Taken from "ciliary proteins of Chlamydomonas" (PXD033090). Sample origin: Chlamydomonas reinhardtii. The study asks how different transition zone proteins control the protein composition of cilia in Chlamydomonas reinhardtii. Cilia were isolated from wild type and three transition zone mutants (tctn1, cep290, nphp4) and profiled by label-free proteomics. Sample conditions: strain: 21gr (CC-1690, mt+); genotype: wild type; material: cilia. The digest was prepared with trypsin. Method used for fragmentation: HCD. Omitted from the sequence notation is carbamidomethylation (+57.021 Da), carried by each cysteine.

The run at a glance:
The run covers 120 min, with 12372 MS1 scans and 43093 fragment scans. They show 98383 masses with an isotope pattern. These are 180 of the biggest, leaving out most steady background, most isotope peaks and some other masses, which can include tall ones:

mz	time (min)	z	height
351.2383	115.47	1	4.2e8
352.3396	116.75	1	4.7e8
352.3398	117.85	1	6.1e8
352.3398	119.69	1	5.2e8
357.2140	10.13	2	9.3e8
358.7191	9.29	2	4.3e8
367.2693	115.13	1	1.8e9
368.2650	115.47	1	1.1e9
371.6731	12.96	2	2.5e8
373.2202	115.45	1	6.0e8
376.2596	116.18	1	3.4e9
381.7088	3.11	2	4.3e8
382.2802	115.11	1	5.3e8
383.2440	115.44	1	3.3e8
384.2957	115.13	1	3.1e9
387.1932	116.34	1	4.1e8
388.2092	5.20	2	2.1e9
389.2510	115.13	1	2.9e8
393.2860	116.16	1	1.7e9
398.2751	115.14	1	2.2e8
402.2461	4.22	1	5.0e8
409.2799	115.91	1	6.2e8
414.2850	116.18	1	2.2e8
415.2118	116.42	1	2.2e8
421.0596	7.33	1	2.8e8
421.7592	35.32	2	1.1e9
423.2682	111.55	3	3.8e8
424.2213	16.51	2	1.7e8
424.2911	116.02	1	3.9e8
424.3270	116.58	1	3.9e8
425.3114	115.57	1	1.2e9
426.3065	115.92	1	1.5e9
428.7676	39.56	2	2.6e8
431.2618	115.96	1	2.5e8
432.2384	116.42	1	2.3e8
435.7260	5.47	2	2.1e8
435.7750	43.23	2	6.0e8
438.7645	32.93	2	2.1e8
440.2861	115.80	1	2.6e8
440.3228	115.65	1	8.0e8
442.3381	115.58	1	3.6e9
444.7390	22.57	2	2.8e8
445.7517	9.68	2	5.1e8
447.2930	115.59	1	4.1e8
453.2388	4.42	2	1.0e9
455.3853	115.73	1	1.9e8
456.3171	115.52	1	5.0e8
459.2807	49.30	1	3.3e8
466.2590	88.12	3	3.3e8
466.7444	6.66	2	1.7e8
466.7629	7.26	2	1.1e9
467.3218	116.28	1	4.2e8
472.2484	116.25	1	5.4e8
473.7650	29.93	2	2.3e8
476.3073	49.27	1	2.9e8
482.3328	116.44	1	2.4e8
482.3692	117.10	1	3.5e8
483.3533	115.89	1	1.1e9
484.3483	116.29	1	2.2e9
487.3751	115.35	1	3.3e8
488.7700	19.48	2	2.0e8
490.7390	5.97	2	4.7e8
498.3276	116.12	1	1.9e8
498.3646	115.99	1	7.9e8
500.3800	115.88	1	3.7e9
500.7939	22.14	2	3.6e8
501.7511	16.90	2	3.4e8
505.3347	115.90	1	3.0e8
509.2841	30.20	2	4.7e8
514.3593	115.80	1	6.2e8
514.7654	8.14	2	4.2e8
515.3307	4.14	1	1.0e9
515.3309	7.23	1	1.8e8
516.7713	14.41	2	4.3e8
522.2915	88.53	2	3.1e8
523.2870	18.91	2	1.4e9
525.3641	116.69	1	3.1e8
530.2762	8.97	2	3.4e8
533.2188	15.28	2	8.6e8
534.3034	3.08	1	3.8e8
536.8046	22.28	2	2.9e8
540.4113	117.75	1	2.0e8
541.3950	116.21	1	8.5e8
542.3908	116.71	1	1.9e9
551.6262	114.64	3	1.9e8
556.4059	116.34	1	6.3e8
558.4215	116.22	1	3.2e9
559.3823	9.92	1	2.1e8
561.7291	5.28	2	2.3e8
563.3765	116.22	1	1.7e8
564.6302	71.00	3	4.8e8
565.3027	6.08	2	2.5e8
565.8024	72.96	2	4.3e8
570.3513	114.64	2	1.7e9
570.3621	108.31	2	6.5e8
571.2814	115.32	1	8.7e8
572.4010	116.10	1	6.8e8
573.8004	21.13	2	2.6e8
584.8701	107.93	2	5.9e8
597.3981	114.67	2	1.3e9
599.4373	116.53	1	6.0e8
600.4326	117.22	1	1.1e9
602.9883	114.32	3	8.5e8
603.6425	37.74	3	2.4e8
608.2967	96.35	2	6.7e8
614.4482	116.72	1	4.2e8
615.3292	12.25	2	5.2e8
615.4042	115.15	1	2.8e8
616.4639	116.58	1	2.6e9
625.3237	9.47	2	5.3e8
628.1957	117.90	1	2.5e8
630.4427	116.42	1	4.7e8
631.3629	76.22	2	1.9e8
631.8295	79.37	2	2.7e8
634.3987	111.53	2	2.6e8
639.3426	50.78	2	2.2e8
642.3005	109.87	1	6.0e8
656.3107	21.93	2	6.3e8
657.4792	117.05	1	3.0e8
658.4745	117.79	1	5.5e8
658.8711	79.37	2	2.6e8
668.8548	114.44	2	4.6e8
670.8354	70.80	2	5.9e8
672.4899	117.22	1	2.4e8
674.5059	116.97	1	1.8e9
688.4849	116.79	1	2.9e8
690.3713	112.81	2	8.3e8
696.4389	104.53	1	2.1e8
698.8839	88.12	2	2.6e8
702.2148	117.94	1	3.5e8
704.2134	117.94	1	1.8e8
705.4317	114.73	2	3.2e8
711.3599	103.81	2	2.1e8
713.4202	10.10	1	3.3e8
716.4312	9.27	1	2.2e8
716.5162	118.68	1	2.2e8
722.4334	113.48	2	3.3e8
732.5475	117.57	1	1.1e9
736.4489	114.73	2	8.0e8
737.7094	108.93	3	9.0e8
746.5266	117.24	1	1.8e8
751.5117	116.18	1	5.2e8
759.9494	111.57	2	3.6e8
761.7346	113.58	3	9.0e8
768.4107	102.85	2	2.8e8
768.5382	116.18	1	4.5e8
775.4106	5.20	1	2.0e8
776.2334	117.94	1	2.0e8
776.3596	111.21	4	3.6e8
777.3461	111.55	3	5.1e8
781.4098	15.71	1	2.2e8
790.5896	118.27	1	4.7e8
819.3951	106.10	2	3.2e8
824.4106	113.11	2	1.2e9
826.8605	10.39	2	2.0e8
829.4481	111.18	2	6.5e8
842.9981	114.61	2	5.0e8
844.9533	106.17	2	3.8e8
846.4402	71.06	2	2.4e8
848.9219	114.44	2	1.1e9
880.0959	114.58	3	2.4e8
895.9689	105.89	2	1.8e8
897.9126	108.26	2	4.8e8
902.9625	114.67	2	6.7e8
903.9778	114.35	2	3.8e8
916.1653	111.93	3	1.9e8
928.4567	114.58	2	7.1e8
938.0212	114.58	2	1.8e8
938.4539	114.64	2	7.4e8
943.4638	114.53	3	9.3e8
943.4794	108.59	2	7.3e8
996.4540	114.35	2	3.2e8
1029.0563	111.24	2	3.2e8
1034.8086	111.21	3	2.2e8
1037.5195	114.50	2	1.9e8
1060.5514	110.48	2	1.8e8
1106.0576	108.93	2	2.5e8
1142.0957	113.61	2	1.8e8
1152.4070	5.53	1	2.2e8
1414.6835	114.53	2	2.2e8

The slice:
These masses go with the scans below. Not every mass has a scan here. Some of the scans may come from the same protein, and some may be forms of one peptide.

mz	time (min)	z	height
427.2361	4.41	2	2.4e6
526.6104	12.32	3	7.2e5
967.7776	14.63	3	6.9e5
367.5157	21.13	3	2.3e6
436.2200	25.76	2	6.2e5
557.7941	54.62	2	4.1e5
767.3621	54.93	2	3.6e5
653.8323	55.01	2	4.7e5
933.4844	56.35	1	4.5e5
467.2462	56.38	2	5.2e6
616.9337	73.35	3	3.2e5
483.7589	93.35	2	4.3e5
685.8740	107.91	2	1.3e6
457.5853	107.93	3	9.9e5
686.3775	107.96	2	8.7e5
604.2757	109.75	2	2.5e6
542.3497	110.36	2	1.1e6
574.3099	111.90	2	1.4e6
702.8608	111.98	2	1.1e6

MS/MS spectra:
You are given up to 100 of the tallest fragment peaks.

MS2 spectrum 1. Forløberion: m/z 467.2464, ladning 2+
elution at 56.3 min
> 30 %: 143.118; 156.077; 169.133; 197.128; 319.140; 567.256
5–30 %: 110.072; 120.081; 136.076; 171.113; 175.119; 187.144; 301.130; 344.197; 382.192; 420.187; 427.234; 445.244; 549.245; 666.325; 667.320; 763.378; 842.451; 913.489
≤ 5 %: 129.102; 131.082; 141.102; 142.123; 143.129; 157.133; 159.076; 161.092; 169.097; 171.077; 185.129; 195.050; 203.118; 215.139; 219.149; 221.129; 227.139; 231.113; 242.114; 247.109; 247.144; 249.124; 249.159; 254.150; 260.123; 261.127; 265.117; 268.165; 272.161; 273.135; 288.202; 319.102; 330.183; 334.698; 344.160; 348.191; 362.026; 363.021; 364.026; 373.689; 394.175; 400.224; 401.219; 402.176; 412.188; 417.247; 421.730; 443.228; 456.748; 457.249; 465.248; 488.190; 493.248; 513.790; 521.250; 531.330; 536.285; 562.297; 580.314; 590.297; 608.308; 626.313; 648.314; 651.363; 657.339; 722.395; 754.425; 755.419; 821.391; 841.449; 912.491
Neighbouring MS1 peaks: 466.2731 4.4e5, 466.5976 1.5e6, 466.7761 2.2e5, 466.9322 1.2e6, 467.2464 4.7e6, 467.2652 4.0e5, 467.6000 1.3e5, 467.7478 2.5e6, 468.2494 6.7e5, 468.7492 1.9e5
Suggested sequence: LGPVSGTM[Oxidation]R, probability 95%
From: AAA+ ATPase domain-containing protein (CHLRE_06g297850v5, A0A2K3DQQ4)
Ions assigned: 143.118: a2, 171.113: b2, 175.119: y1, 254.150: internal GPV, 268.165: b3, 382.192: y7++, 549.245: y5-H2O, 567.256: y5, 648.314: y6-H2O, 666.325: y6, 763.378: y7

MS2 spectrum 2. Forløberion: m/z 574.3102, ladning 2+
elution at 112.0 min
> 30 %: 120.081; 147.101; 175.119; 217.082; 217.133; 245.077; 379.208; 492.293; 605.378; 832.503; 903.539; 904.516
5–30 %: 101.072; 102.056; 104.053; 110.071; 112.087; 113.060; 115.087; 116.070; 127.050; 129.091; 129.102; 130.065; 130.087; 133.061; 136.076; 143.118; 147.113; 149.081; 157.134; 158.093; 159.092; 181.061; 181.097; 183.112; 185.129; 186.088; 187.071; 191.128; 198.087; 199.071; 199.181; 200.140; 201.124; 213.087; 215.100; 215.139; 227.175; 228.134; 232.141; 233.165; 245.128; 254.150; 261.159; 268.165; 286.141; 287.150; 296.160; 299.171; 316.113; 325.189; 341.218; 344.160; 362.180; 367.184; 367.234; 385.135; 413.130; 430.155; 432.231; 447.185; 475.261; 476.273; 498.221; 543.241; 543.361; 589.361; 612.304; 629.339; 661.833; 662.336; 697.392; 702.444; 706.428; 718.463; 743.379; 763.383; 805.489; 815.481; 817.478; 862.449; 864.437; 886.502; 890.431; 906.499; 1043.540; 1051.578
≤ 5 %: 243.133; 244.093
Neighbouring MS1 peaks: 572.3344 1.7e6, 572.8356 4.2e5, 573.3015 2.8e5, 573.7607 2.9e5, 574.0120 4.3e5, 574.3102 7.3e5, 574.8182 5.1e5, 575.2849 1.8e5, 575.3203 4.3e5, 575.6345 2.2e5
Suggested sequence: DEANLLLFGR, probability 99%
From: AAA+ ATPase domain-containing protein (CHLRE_06g297850v5, A0A2K3DQQ4)
Ions assigned: 102.056: Imm-E, 112.087: Imm-R-NH3, 120.081: Imm-F, 158.093: y1-NH3, 175.119: y1, 186.088: internal AN, 199.181: internal LL-CO, 200.140: internal NL-CO, 217.082: a2, 227.175: internal LL, 228.134: internal NL, 232.141: y2, 233.165: internal LF-CO, 245.077: b2, 261.159: internal LF, 299.171: internal ANL, 316.113: b3, 341.218: internal NLL, 362.180: y3-NH3, 379.208: y3, 413.130: b4-NH3, 430.155: b4, 492.293: y4, 543.241: b5, 605.378: y5, 718.463: y6, 815.481: y7-NH3, 832.503: y7, 903.539: y8

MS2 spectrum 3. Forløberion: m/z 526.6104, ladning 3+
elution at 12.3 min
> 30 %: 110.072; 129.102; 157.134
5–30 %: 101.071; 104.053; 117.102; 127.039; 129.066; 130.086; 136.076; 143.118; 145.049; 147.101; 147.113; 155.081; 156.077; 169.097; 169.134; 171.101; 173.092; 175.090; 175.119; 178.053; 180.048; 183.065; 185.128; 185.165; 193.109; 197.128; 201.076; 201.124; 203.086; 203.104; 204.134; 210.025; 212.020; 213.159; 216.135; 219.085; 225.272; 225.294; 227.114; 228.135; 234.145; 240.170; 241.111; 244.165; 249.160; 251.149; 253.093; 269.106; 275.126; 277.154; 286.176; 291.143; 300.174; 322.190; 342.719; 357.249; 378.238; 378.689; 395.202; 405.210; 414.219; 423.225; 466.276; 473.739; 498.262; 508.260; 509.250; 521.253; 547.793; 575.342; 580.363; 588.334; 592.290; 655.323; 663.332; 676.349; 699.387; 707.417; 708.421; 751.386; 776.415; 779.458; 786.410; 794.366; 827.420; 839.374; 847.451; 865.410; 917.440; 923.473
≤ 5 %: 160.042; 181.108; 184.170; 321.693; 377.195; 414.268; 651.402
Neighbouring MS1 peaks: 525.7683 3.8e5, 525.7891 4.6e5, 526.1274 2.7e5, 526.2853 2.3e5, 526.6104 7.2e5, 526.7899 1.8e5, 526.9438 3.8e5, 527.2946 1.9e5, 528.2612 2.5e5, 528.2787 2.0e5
Suggested sequence: VQYAVAHNHHVFR, probability 35%
From: AAA+ ATPase domain-containing protein (CHLRE_06g297850v5, A0A2K3DQQ4), if the peptide is right
Ions assigned: 101.071: Imm-Q, 110.072: Imm-H, 136.076: Imm-Y, 175.119: y1, 228.135: b2, 322.190: y2, 405.210: y6++, 473.739: y7++, 509.250: y8++, 751.386: b7-H2O

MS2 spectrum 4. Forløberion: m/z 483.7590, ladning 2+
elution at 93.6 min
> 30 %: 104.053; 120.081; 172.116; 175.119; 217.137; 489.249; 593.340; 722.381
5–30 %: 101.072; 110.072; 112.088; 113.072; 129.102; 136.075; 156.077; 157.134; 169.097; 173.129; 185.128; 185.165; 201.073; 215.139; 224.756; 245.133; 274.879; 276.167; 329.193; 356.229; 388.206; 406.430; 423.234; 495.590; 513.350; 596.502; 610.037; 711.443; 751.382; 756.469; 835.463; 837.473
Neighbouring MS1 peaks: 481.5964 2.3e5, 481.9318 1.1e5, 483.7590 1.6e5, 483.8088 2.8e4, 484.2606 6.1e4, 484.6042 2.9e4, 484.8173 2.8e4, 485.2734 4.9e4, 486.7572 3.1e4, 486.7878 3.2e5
Suggested sequence: MLEGLFTR, probability 99%
From: AAA+ ATPase domain-containing protein (CHLRE_06g297850v5, A0A2K3DQQ4)
Ions assigned: 104.053: Imm-M, 112.088: Imm-R-NH3, 120.081: Imm-F, 175.119: y1, 217.137: a2, 245.133: b2, 276.167: y2, 423.234: y3, 593.340: y5, 722.381: y6, 835.463: y7

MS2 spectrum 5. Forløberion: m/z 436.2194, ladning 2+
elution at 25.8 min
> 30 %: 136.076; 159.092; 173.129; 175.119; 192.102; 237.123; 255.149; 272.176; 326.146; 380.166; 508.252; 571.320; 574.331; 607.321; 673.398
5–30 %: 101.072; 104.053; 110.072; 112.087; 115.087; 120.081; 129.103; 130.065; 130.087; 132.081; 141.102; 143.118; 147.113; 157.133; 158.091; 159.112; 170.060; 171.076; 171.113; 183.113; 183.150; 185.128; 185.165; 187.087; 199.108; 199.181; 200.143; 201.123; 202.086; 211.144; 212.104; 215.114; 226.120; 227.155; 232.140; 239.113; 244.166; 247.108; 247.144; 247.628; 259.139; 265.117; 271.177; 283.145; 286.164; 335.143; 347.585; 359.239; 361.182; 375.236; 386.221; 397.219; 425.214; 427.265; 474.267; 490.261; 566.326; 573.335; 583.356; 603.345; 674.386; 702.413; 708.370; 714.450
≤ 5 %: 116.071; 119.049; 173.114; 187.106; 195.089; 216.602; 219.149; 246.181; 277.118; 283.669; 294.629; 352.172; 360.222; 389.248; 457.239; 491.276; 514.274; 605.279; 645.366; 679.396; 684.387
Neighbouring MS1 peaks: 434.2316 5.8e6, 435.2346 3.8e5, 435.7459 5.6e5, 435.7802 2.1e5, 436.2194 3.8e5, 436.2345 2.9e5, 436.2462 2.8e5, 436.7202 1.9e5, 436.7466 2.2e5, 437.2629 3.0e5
Suggested sequence: YTVFEGR, probability 99%
From: AAA+ ATPase domain-containing protein (CHLRE_06g297850v5, A0A2K3DQQ4)
Ions assigned: 112.087: Imm-R-NH3, 120.081: Imm-F, 136.076: Imm-Y, 158.091: y1-NH3, 175.119: y1, 215.114: y2-NH3, 232.140: y2, 237.123: a2, 247.108: b2-H2O, 265.117: b2, 361.182: y3, 508.252: y4, 607.321: y5, 708.370: y6
Further peaks fit a co-eluting peptide: TPTVDALR [z=2] - 199.108: b2, 359.239: y3, 474.267: y4, 573.335: y5, 674.386: y6

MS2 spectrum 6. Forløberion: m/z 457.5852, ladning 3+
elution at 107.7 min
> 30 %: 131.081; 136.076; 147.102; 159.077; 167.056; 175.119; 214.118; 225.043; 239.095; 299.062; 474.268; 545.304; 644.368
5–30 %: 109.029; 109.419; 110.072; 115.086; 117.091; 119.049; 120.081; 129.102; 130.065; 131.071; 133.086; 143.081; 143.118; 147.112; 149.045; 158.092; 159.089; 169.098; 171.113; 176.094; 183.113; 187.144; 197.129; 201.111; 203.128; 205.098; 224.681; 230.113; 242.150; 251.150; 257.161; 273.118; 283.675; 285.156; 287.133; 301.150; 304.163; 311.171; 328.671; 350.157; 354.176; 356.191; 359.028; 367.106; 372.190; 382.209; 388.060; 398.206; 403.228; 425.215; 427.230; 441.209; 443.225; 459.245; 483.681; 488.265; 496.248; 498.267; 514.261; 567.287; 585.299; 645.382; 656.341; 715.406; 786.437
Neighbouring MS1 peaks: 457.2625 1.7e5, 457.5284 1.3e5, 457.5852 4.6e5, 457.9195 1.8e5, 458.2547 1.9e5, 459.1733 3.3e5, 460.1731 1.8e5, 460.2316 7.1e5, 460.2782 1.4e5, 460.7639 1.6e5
Suggested sequence: SAAAAAAAAAVAAVER, probability 99%
From: AAA+ ATPase domain-containing protein (CHLRE_06g297850v5, A0A2K3DQQ4)
Ions assigned: 131.081: a2, 158.092: y1-NH3, 159.077: b2, 175.119: y1, 214.118: internal AAA, 230.113: b3, 242.150: internal AAV, 285.156: internal AAAA, 287.133: y2-NH3, 301.150: b4, 304.163: y2, 354.176: b5-H2O, 372.190: b5, 403.228: y3, 425.215: b6-H2O, 443.225: b6, 474.268: y4, 496.248: b7-H2O, 514.261: b7, 545.304: y5, 567.287: b8-H2O, 585.299: b8, 644.368: y6, 656.341: b9, 715.406: y7, 786.437: y8

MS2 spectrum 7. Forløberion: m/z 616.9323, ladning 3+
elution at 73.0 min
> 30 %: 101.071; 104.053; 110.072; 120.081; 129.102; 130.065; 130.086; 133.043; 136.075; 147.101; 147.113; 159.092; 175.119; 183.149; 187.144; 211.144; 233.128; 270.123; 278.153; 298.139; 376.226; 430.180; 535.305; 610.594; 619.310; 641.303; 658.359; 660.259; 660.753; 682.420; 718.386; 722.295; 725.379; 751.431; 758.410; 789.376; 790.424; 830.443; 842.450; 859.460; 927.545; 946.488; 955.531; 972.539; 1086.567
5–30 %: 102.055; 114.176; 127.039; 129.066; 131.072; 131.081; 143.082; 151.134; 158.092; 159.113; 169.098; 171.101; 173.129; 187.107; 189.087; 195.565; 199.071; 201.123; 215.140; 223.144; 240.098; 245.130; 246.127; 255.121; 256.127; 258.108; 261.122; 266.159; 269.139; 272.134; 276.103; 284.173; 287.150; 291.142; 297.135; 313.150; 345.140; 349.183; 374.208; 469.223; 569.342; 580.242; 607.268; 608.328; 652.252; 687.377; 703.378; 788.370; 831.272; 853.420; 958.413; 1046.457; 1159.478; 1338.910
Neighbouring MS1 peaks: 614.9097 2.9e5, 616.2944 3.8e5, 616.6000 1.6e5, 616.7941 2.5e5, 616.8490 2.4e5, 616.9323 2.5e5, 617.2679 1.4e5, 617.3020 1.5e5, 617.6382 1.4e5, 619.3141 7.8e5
Suggested sequence: QWTICGGWHDEESSR picked at isotope +1, probability 95%
From: AAA+ ATPase domain-containing protein (CHLRE_06g297850v5, A0A2K3DQQ4)
Ions assigned: 101.071: a1, 102.055: Imm-E, 110.072: Imm-H, 133.043: Imm-C(cam), 158.092: y1-NH3, 159.092: Imm-W, 175.119: y1, 287.150: a2, 297.135: b2-H2O, 349.183: y3, 430.180: y7++, 580.242: y10++, 607.268: y5, 610.594: precursor-H2O+++, 660.259: y11++, 722.295: y6, 1159.478: y10

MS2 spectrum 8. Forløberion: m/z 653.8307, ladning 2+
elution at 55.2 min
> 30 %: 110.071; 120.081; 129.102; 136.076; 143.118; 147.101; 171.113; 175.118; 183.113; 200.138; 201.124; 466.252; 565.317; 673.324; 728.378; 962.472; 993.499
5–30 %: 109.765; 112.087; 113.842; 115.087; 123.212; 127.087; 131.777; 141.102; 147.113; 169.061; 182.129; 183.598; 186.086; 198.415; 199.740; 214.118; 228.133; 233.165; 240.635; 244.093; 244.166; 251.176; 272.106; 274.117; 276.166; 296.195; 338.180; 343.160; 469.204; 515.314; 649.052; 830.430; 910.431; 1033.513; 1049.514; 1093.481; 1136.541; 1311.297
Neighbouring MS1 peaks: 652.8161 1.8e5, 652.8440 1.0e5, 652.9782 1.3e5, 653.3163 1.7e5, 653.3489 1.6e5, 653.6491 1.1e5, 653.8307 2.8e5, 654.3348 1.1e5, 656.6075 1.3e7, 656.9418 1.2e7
Suggested sequence: GLSSSFYVGPHR, probability 90%
From: AAA+ ATPase domain-containing protein (CHLRE_06g297850v5, A0A2K3DQQ4)
Ions assigned: 110.071: Imm-H, 112.087: Imm-R-NH3, 120.081: Imm-F, 136.076: Imm-Y, 143.118: a2, 171.113: b2, 175.118: y1, 466.252: y4, 565.317: y5, 728.378: y6, 962.472: y8, 1049.514: y9, 1136.541: y10

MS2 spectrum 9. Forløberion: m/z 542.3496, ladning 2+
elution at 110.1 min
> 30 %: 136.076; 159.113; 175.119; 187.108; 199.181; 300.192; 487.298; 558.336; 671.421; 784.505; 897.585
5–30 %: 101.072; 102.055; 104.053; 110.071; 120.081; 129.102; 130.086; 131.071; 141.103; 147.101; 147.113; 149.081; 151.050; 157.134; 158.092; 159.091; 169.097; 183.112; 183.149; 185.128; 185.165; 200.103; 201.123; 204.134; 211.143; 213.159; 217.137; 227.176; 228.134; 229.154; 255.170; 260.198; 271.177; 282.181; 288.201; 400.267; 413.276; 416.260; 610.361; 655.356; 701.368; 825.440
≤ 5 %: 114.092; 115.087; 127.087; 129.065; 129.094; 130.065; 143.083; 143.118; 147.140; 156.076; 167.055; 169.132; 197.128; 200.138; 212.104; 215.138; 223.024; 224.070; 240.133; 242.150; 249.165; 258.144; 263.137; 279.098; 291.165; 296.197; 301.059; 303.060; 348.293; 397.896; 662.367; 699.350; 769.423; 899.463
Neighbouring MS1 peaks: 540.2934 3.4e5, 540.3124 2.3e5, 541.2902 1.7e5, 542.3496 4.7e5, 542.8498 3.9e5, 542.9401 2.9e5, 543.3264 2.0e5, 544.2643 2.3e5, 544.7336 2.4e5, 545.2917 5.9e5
Suggested sequence: SVLLIAAQLR, probability 99%
From: AAA+ ATPase domain-containing protein (CHLRE_06g297850v5, A0A2K3DQQ4)
Ions assigned: 101.072: Imm-Q, 115.087: internal AA-CO, 143.083: internal AA, 157.134: internal IA-CO, 158.092: y1-NH3, 159.113: a2, 169.097: b2-H2O, 175.119: y1, 185.128: internal IA, 185.165: internal VL-CO, 187.108: b2, 199.181: internal LL-CO, 200.103: internal AQ, 213.159: internal VL, 227.176: internal LL, 242.150: internal QL, 271.177: y2-NH3, 282.181: b3-H2O, 288.201: y2, 300.192: b3, 413.276: b4, 416.260: y3, 487.298: y4, 558.336: y5, 671.421: y6, 784.505: y7, 897.585: y8

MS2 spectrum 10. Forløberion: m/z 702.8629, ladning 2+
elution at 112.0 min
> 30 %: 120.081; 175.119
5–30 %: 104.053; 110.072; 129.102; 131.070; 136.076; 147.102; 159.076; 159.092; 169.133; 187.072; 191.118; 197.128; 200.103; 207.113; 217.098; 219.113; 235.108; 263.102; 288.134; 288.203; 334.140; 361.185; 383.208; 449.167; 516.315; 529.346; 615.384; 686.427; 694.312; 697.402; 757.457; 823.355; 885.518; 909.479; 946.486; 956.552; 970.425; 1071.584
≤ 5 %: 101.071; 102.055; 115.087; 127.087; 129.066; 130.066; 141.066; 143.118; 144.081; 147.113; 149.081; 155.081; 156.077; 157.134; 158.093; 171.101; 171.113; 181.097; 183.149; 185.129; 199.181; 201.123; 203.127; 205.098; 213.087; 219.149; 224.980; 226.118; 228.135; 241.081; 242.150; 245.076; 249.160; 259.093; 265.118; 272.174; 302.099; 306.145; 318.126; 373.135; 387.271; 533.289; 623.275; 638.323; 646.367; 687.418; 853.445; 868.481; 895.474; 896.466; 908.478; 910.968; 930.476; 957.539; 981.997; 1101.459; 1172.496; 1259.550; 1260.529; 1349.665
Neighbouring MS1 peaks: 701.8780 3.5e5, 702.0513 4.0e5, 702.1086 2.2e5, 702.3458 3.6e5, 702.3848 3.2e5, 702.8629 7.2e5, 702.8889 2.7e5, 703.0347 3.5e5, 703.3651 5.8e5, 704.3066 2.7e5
Suggested sequence: DAFDAQAAVEVLR, probability 99%
From: AAA+ ATPase domain-containing protein (CHLRE_06g297850v5, A0A2K3DQQ4)
Ions assigned: 101.071: Imm-Q, 102.055: Imm-E, 120.081: Imm-F, 158.093: y1-NH3, 159.076: a2, 175.119: y1, 187.072: b2, 242.150: internal AAV, 288.203: y2, 306.145: a3, 334.140: b3, 387.271: y3, 449.167: b4, 516.315: y4, 615.384: y5, 686.427: y6, 757.457: y7, 885.518: y8, 956.552: y9, 1071.584: y10

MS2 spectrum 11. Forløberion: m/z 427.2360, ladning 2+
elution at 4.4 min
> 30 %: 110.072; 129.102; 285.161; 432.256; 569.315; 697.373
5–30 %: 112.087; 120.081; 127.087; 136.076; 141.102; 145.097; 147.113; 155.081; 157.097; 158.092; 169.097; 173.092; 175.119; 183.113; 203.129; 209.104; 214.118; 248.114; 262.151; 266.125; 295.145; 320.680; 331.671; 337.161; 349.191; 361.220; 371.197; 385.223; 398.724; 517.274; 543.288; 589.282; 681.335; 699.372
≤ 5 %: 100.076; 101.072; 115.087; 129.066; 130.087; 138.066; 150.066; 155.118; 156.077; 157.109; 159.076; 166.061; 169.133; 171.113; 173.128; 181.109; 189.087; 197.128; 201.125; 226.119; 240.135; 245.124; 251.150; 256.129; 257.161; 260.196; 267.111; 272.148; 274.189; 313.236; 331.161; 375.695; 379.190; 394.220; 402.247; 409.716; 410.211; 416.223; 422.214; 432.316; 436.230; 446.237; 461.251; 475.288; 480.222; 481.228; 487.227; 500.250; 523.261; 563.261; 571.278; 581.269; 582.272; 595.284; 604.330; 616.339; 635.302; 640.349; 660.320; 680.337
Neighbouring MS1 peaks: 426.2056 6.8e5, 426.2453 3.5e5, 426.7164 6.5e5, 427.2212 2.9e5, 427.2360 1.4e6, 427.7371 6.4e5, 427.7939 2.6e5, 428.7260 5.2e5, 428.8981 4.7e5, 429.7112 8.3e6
Suggested sequence: GVGAHAVSR, probability 99%
From: AAA+ ATPase domain-containing protein (CHLRE_06g297850v5, A0A2K3DQQ4)
Ions assigned: 101.072: internal GA-CO, 110.072: Imm-H, 112.087: Imm-R-NH3, 129.066: internal GA, 129.102: a2, 157.097: b2, 157.109: y1-H2O, 158.092: y1-NH3, 171.113: internal AV, 175.119: y1, 181.109: internal AH-CO, 209.104: internal AH, 214.118: b3, 245.124: y2-NH3, 262.151: y2, 266.125: internal GAH, 320.680: y6++, 337.161: internal GAHA, 349.191: y7++, 361.220: y3, 394.220: a5, 398.724: y8++, 422.214: b5, 432.256: y4, 569.315: y5, 640.349: y6, 697.373: y7

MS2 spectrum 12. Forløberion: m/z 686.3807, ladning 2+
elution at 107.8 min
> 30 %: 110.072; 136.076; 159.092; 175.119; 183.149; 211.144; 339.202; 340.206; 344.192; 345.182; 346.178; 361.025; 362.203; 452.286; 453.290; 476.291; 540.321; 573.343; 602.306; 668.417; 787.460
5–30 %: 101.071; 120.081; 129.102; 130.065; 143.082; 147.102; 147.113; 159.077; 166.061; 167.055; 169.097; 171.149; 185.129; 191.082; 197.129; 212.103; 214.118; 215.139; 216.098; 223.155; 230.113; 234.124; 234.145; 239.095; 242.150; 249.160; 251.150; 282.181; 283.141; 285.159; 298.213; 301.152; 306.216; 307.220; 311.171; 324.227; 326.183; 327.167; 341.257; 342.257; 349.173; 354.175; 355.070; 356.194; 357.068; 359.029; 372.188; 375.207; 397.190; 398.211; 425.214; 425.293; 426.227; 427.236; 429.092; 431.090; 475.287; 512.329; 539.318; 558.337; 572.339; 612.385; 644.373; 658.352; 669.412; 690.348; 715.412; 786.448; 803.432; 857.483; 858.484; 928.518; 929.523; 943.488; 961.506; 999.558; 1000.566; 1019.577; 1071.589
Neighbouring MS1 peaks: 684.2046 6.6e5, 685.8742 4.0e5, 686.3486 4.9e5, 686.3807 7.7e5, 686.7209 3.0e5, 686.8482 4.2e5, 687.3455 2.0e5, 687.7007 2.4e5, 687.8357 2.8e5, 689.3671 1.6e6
Suggested sequence: SAAAAAAAAAVAAVER picked at isotope +1, probability 90%
From: AAA+ ATPase domain-containing protein (CHLRE_06g297850v5, A0A2K3DQQ4)
Ions assigned: 159.077: b2, 175.119: y1, 212.103: b3-H2O, 230.113: b3, 283.141: b4-H2O, 301.152: b4, 344.192: a5, 354.175: b5-H2O, 372.188: b5, 425.214: b6-H2O, 644.373: y6, 715.412: y7, 786.448: y8, 857.483: y9, 858.484: y9 13C, 928.518: y10, 929.523: y10 13C, 999.558: y11, 1000.566: y11 13C

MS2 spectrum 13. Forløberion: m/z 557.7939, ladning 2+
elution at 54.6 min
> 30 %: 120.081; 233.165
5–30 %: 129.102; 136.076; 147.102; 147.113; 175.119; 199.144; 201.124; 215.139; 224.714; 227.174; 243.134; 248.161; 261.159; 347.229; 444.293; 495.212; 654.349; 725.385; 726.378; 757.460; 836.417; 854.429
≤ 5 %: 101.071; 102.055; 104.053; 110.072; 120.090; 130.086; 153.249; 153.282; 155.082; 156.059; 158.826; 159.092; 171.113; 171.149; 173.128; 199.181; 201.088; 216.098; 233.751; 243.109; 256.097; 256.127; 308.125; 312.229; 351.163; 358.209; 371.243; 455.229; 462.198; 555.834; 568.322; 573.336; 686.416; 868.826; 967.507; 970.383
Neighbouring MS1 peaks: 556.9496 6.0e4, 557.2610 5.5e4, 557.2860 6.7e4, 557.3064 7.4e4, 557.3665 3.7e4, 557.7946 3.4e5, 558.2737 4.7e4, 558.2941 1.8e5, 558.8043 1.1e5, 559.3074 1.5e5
Suggested sequence: FLEASGYVTK, probability 99%
From: AAA+ ATPase domain-containing protein (CHLRE_06g297850v5, A0A2K3DQQ4)
Ions assigned: 102.055: Imm-E, 120.081: Imm-F, 129.102: y1-H2O, 130.086: y1-NH3, 136.076: Imm-Y, 147.113: y1, 173.128: internal VT-CO, 201.088: internal EA, 201.124: internal VT, 215.139: internal LE-CO, 216.098: internal ASG, 233.165: a2, 243.134: internal LE, 248.161: y2, 261.159: b2, 308.125: internal SGY, 347.229: y3, 654.349: y6, 725.385: y7, 836.417: y8-H2O, 854.429: y8, 967.507: y9

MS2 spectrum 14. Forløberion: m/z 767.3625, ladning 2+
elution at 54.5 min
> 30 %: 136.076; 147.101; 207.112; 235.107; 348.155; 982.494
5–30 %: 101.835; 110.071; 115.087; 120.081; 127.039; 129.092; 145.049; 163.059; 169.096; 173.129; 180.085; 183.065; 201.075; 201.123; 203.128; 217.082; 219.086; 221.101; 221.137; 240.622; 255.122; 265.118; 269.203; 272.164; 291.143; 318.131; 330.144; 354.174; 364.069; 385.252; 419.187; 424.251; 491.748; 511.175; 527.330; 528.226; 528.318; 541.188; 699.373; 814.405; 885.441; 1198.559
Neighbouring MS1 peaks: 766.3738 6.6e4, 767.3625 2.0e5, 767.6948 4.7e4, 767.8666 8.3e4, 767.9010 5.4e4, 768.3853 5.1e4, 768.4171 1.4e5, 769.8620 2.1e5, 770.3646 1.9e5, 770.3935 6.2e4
Suggested sequence: AYTDTPADGDAALPR, probability 99%
From: AAA+ ATPase domain-containing protein (CHLRE_06g297850v5, A0A2K3DQQ4)
Ions assigned: 136.076: Imm-Y, 207.112: a2, 235.107: b2, 318.131: internal TDT, 385.252: y3, 491.748: y10++, 527.330: y5, 699.373: y7, 814.405: y8, 885.441: y9, 982.494: y10, 1198.559: y12

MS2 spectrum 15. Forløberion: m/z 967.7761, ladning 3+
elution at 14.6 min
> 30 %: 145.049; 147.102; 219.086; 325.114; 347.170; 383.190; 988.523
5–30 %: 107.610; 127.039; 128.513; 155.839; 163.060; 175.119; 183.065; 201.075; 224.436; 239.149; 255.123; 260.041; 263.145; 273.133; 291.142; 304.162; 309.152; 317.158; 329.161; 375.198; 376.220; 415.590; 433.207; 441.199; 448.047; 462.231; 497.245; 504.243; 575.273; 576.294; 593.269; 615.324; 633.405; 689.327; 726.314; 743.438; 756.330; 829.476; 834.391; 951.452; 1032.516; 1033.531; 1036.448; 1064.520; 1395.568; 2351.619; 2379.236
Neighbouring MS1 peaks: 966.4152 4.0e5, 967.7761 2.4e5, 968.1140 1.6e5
Suggested sequence: SGRPPGGAAAGGGAAGGAGGAGGSGTSDSTAAAEER picked at isotope +1, probability 90%
From: AAA+ ATPase domain-containing protein (CHLRE_06g297850v5, A0A2K3DQQ4)
Ions assigned: 175.119: y1, 304.162: y2, 433.207: y3, 497.245: b13++, 504.243: y4, 575.273: y5, 689.327: b19++, 834.391: y8, 1036.448: y10, 1064.520: b14

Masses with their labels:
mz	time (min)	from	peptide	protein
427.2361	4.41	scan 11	GVGAHAVSR	AAA+ ATPase domain-containing protein (A0A2K3DQQ4)
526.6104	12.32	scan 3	VQYAVAHNHHVFR (only a guess)	AAA+ ATPase domain-containing protein (A0A2K3DQQ4), if the peptide is right
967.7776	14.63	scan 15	SGRPPGGAAAGGGAAGGAGGAGGSGTSDSTAAAEER picked at isotope +1	AAA+ ATPase domain-containing protein (A0A2K3DQQ4)
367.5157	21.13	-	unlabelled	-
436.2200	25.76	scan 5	YTVFEGR	AAA+ ATPase domain-containing protein (A0A2K3DQQ4)
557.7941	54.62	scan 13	FLEASGYVTK	AAA+ ATPase domain-containing protein (A0A2K3DQQ4)
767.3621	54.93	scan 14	AYTDTPADGDAALPR	AAA+ ATPase domain-containing protein (A0A2K3DQQ4)
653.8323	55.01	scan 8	GLSSSFYVGPHR	AAA+ ATPase domain-containing protein (A0A2K3DQQ4)
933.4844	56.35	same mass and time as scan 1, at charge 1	LGPVSGTM[Oxidation]R	AAA+ ATPase domain-containing protein (A0A2K3DQQ4)
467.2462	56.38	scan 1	LGPVSGTM[Oxidation]R	AAA+ ATPase domain-containing protein (A0A2K3DQQ4)
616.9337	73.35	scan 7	QWTICGGWHDEESSR picked at isotope +1	AAA+ ATPase domain-containing protein (A0A2K3DQQ4)
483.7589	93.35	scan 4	MLEGLFTR	AAA+ ATPase domain-containing protein (A0A2K3DQQ4)
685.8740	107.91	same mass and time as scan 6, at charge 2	SAAAAAAAAAVAAVER	AAA+ ATPase domain-containing protein (A0A2K3DQQ4)
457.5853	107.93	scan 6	SAAAAAAAAAVAAVER	AAA+ ATPase domain-containing protein (A0A2K3DQQ4)
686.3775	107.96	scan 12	SAAAAAAAAAVAAVER picked at isotope +1	AAA+ ATPase domain-containing protein (A0A2K3DQQ4)
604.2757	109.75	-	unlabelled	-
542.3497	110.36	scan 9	SVLLIAAQLR	AAA+ ATPase domain-containing protein (A0A2K3DQQ4)
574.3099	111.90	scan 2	DEANLLLFGR	AAA+ ATPase domain-containing protein (A0A2K3DQQ4)
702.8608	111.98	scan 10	DAFDAQAAVEVLR	AAA+ ATPase domain-containing protein (A0A2K3DQQ4)

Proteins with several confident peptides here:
- Scans 1, 2, 4, 5, 6, 7, 8, 9, 10, 11, 12, 13, 14 and 15: 13 peptides of AAA+ ATPase domain-containing protein (CHLRE_06g297850v5, A0A2K3DQQ4). These scans cover residues 518-526, 1084-1099, 1912-1923, 2464-2470, 2561-2570, 2917-2931, 3259-3266, 3293-3320, 4330-4338, 4717-4736 and 5697-5732 of its 6150 residues. Scan 3 may belong here too.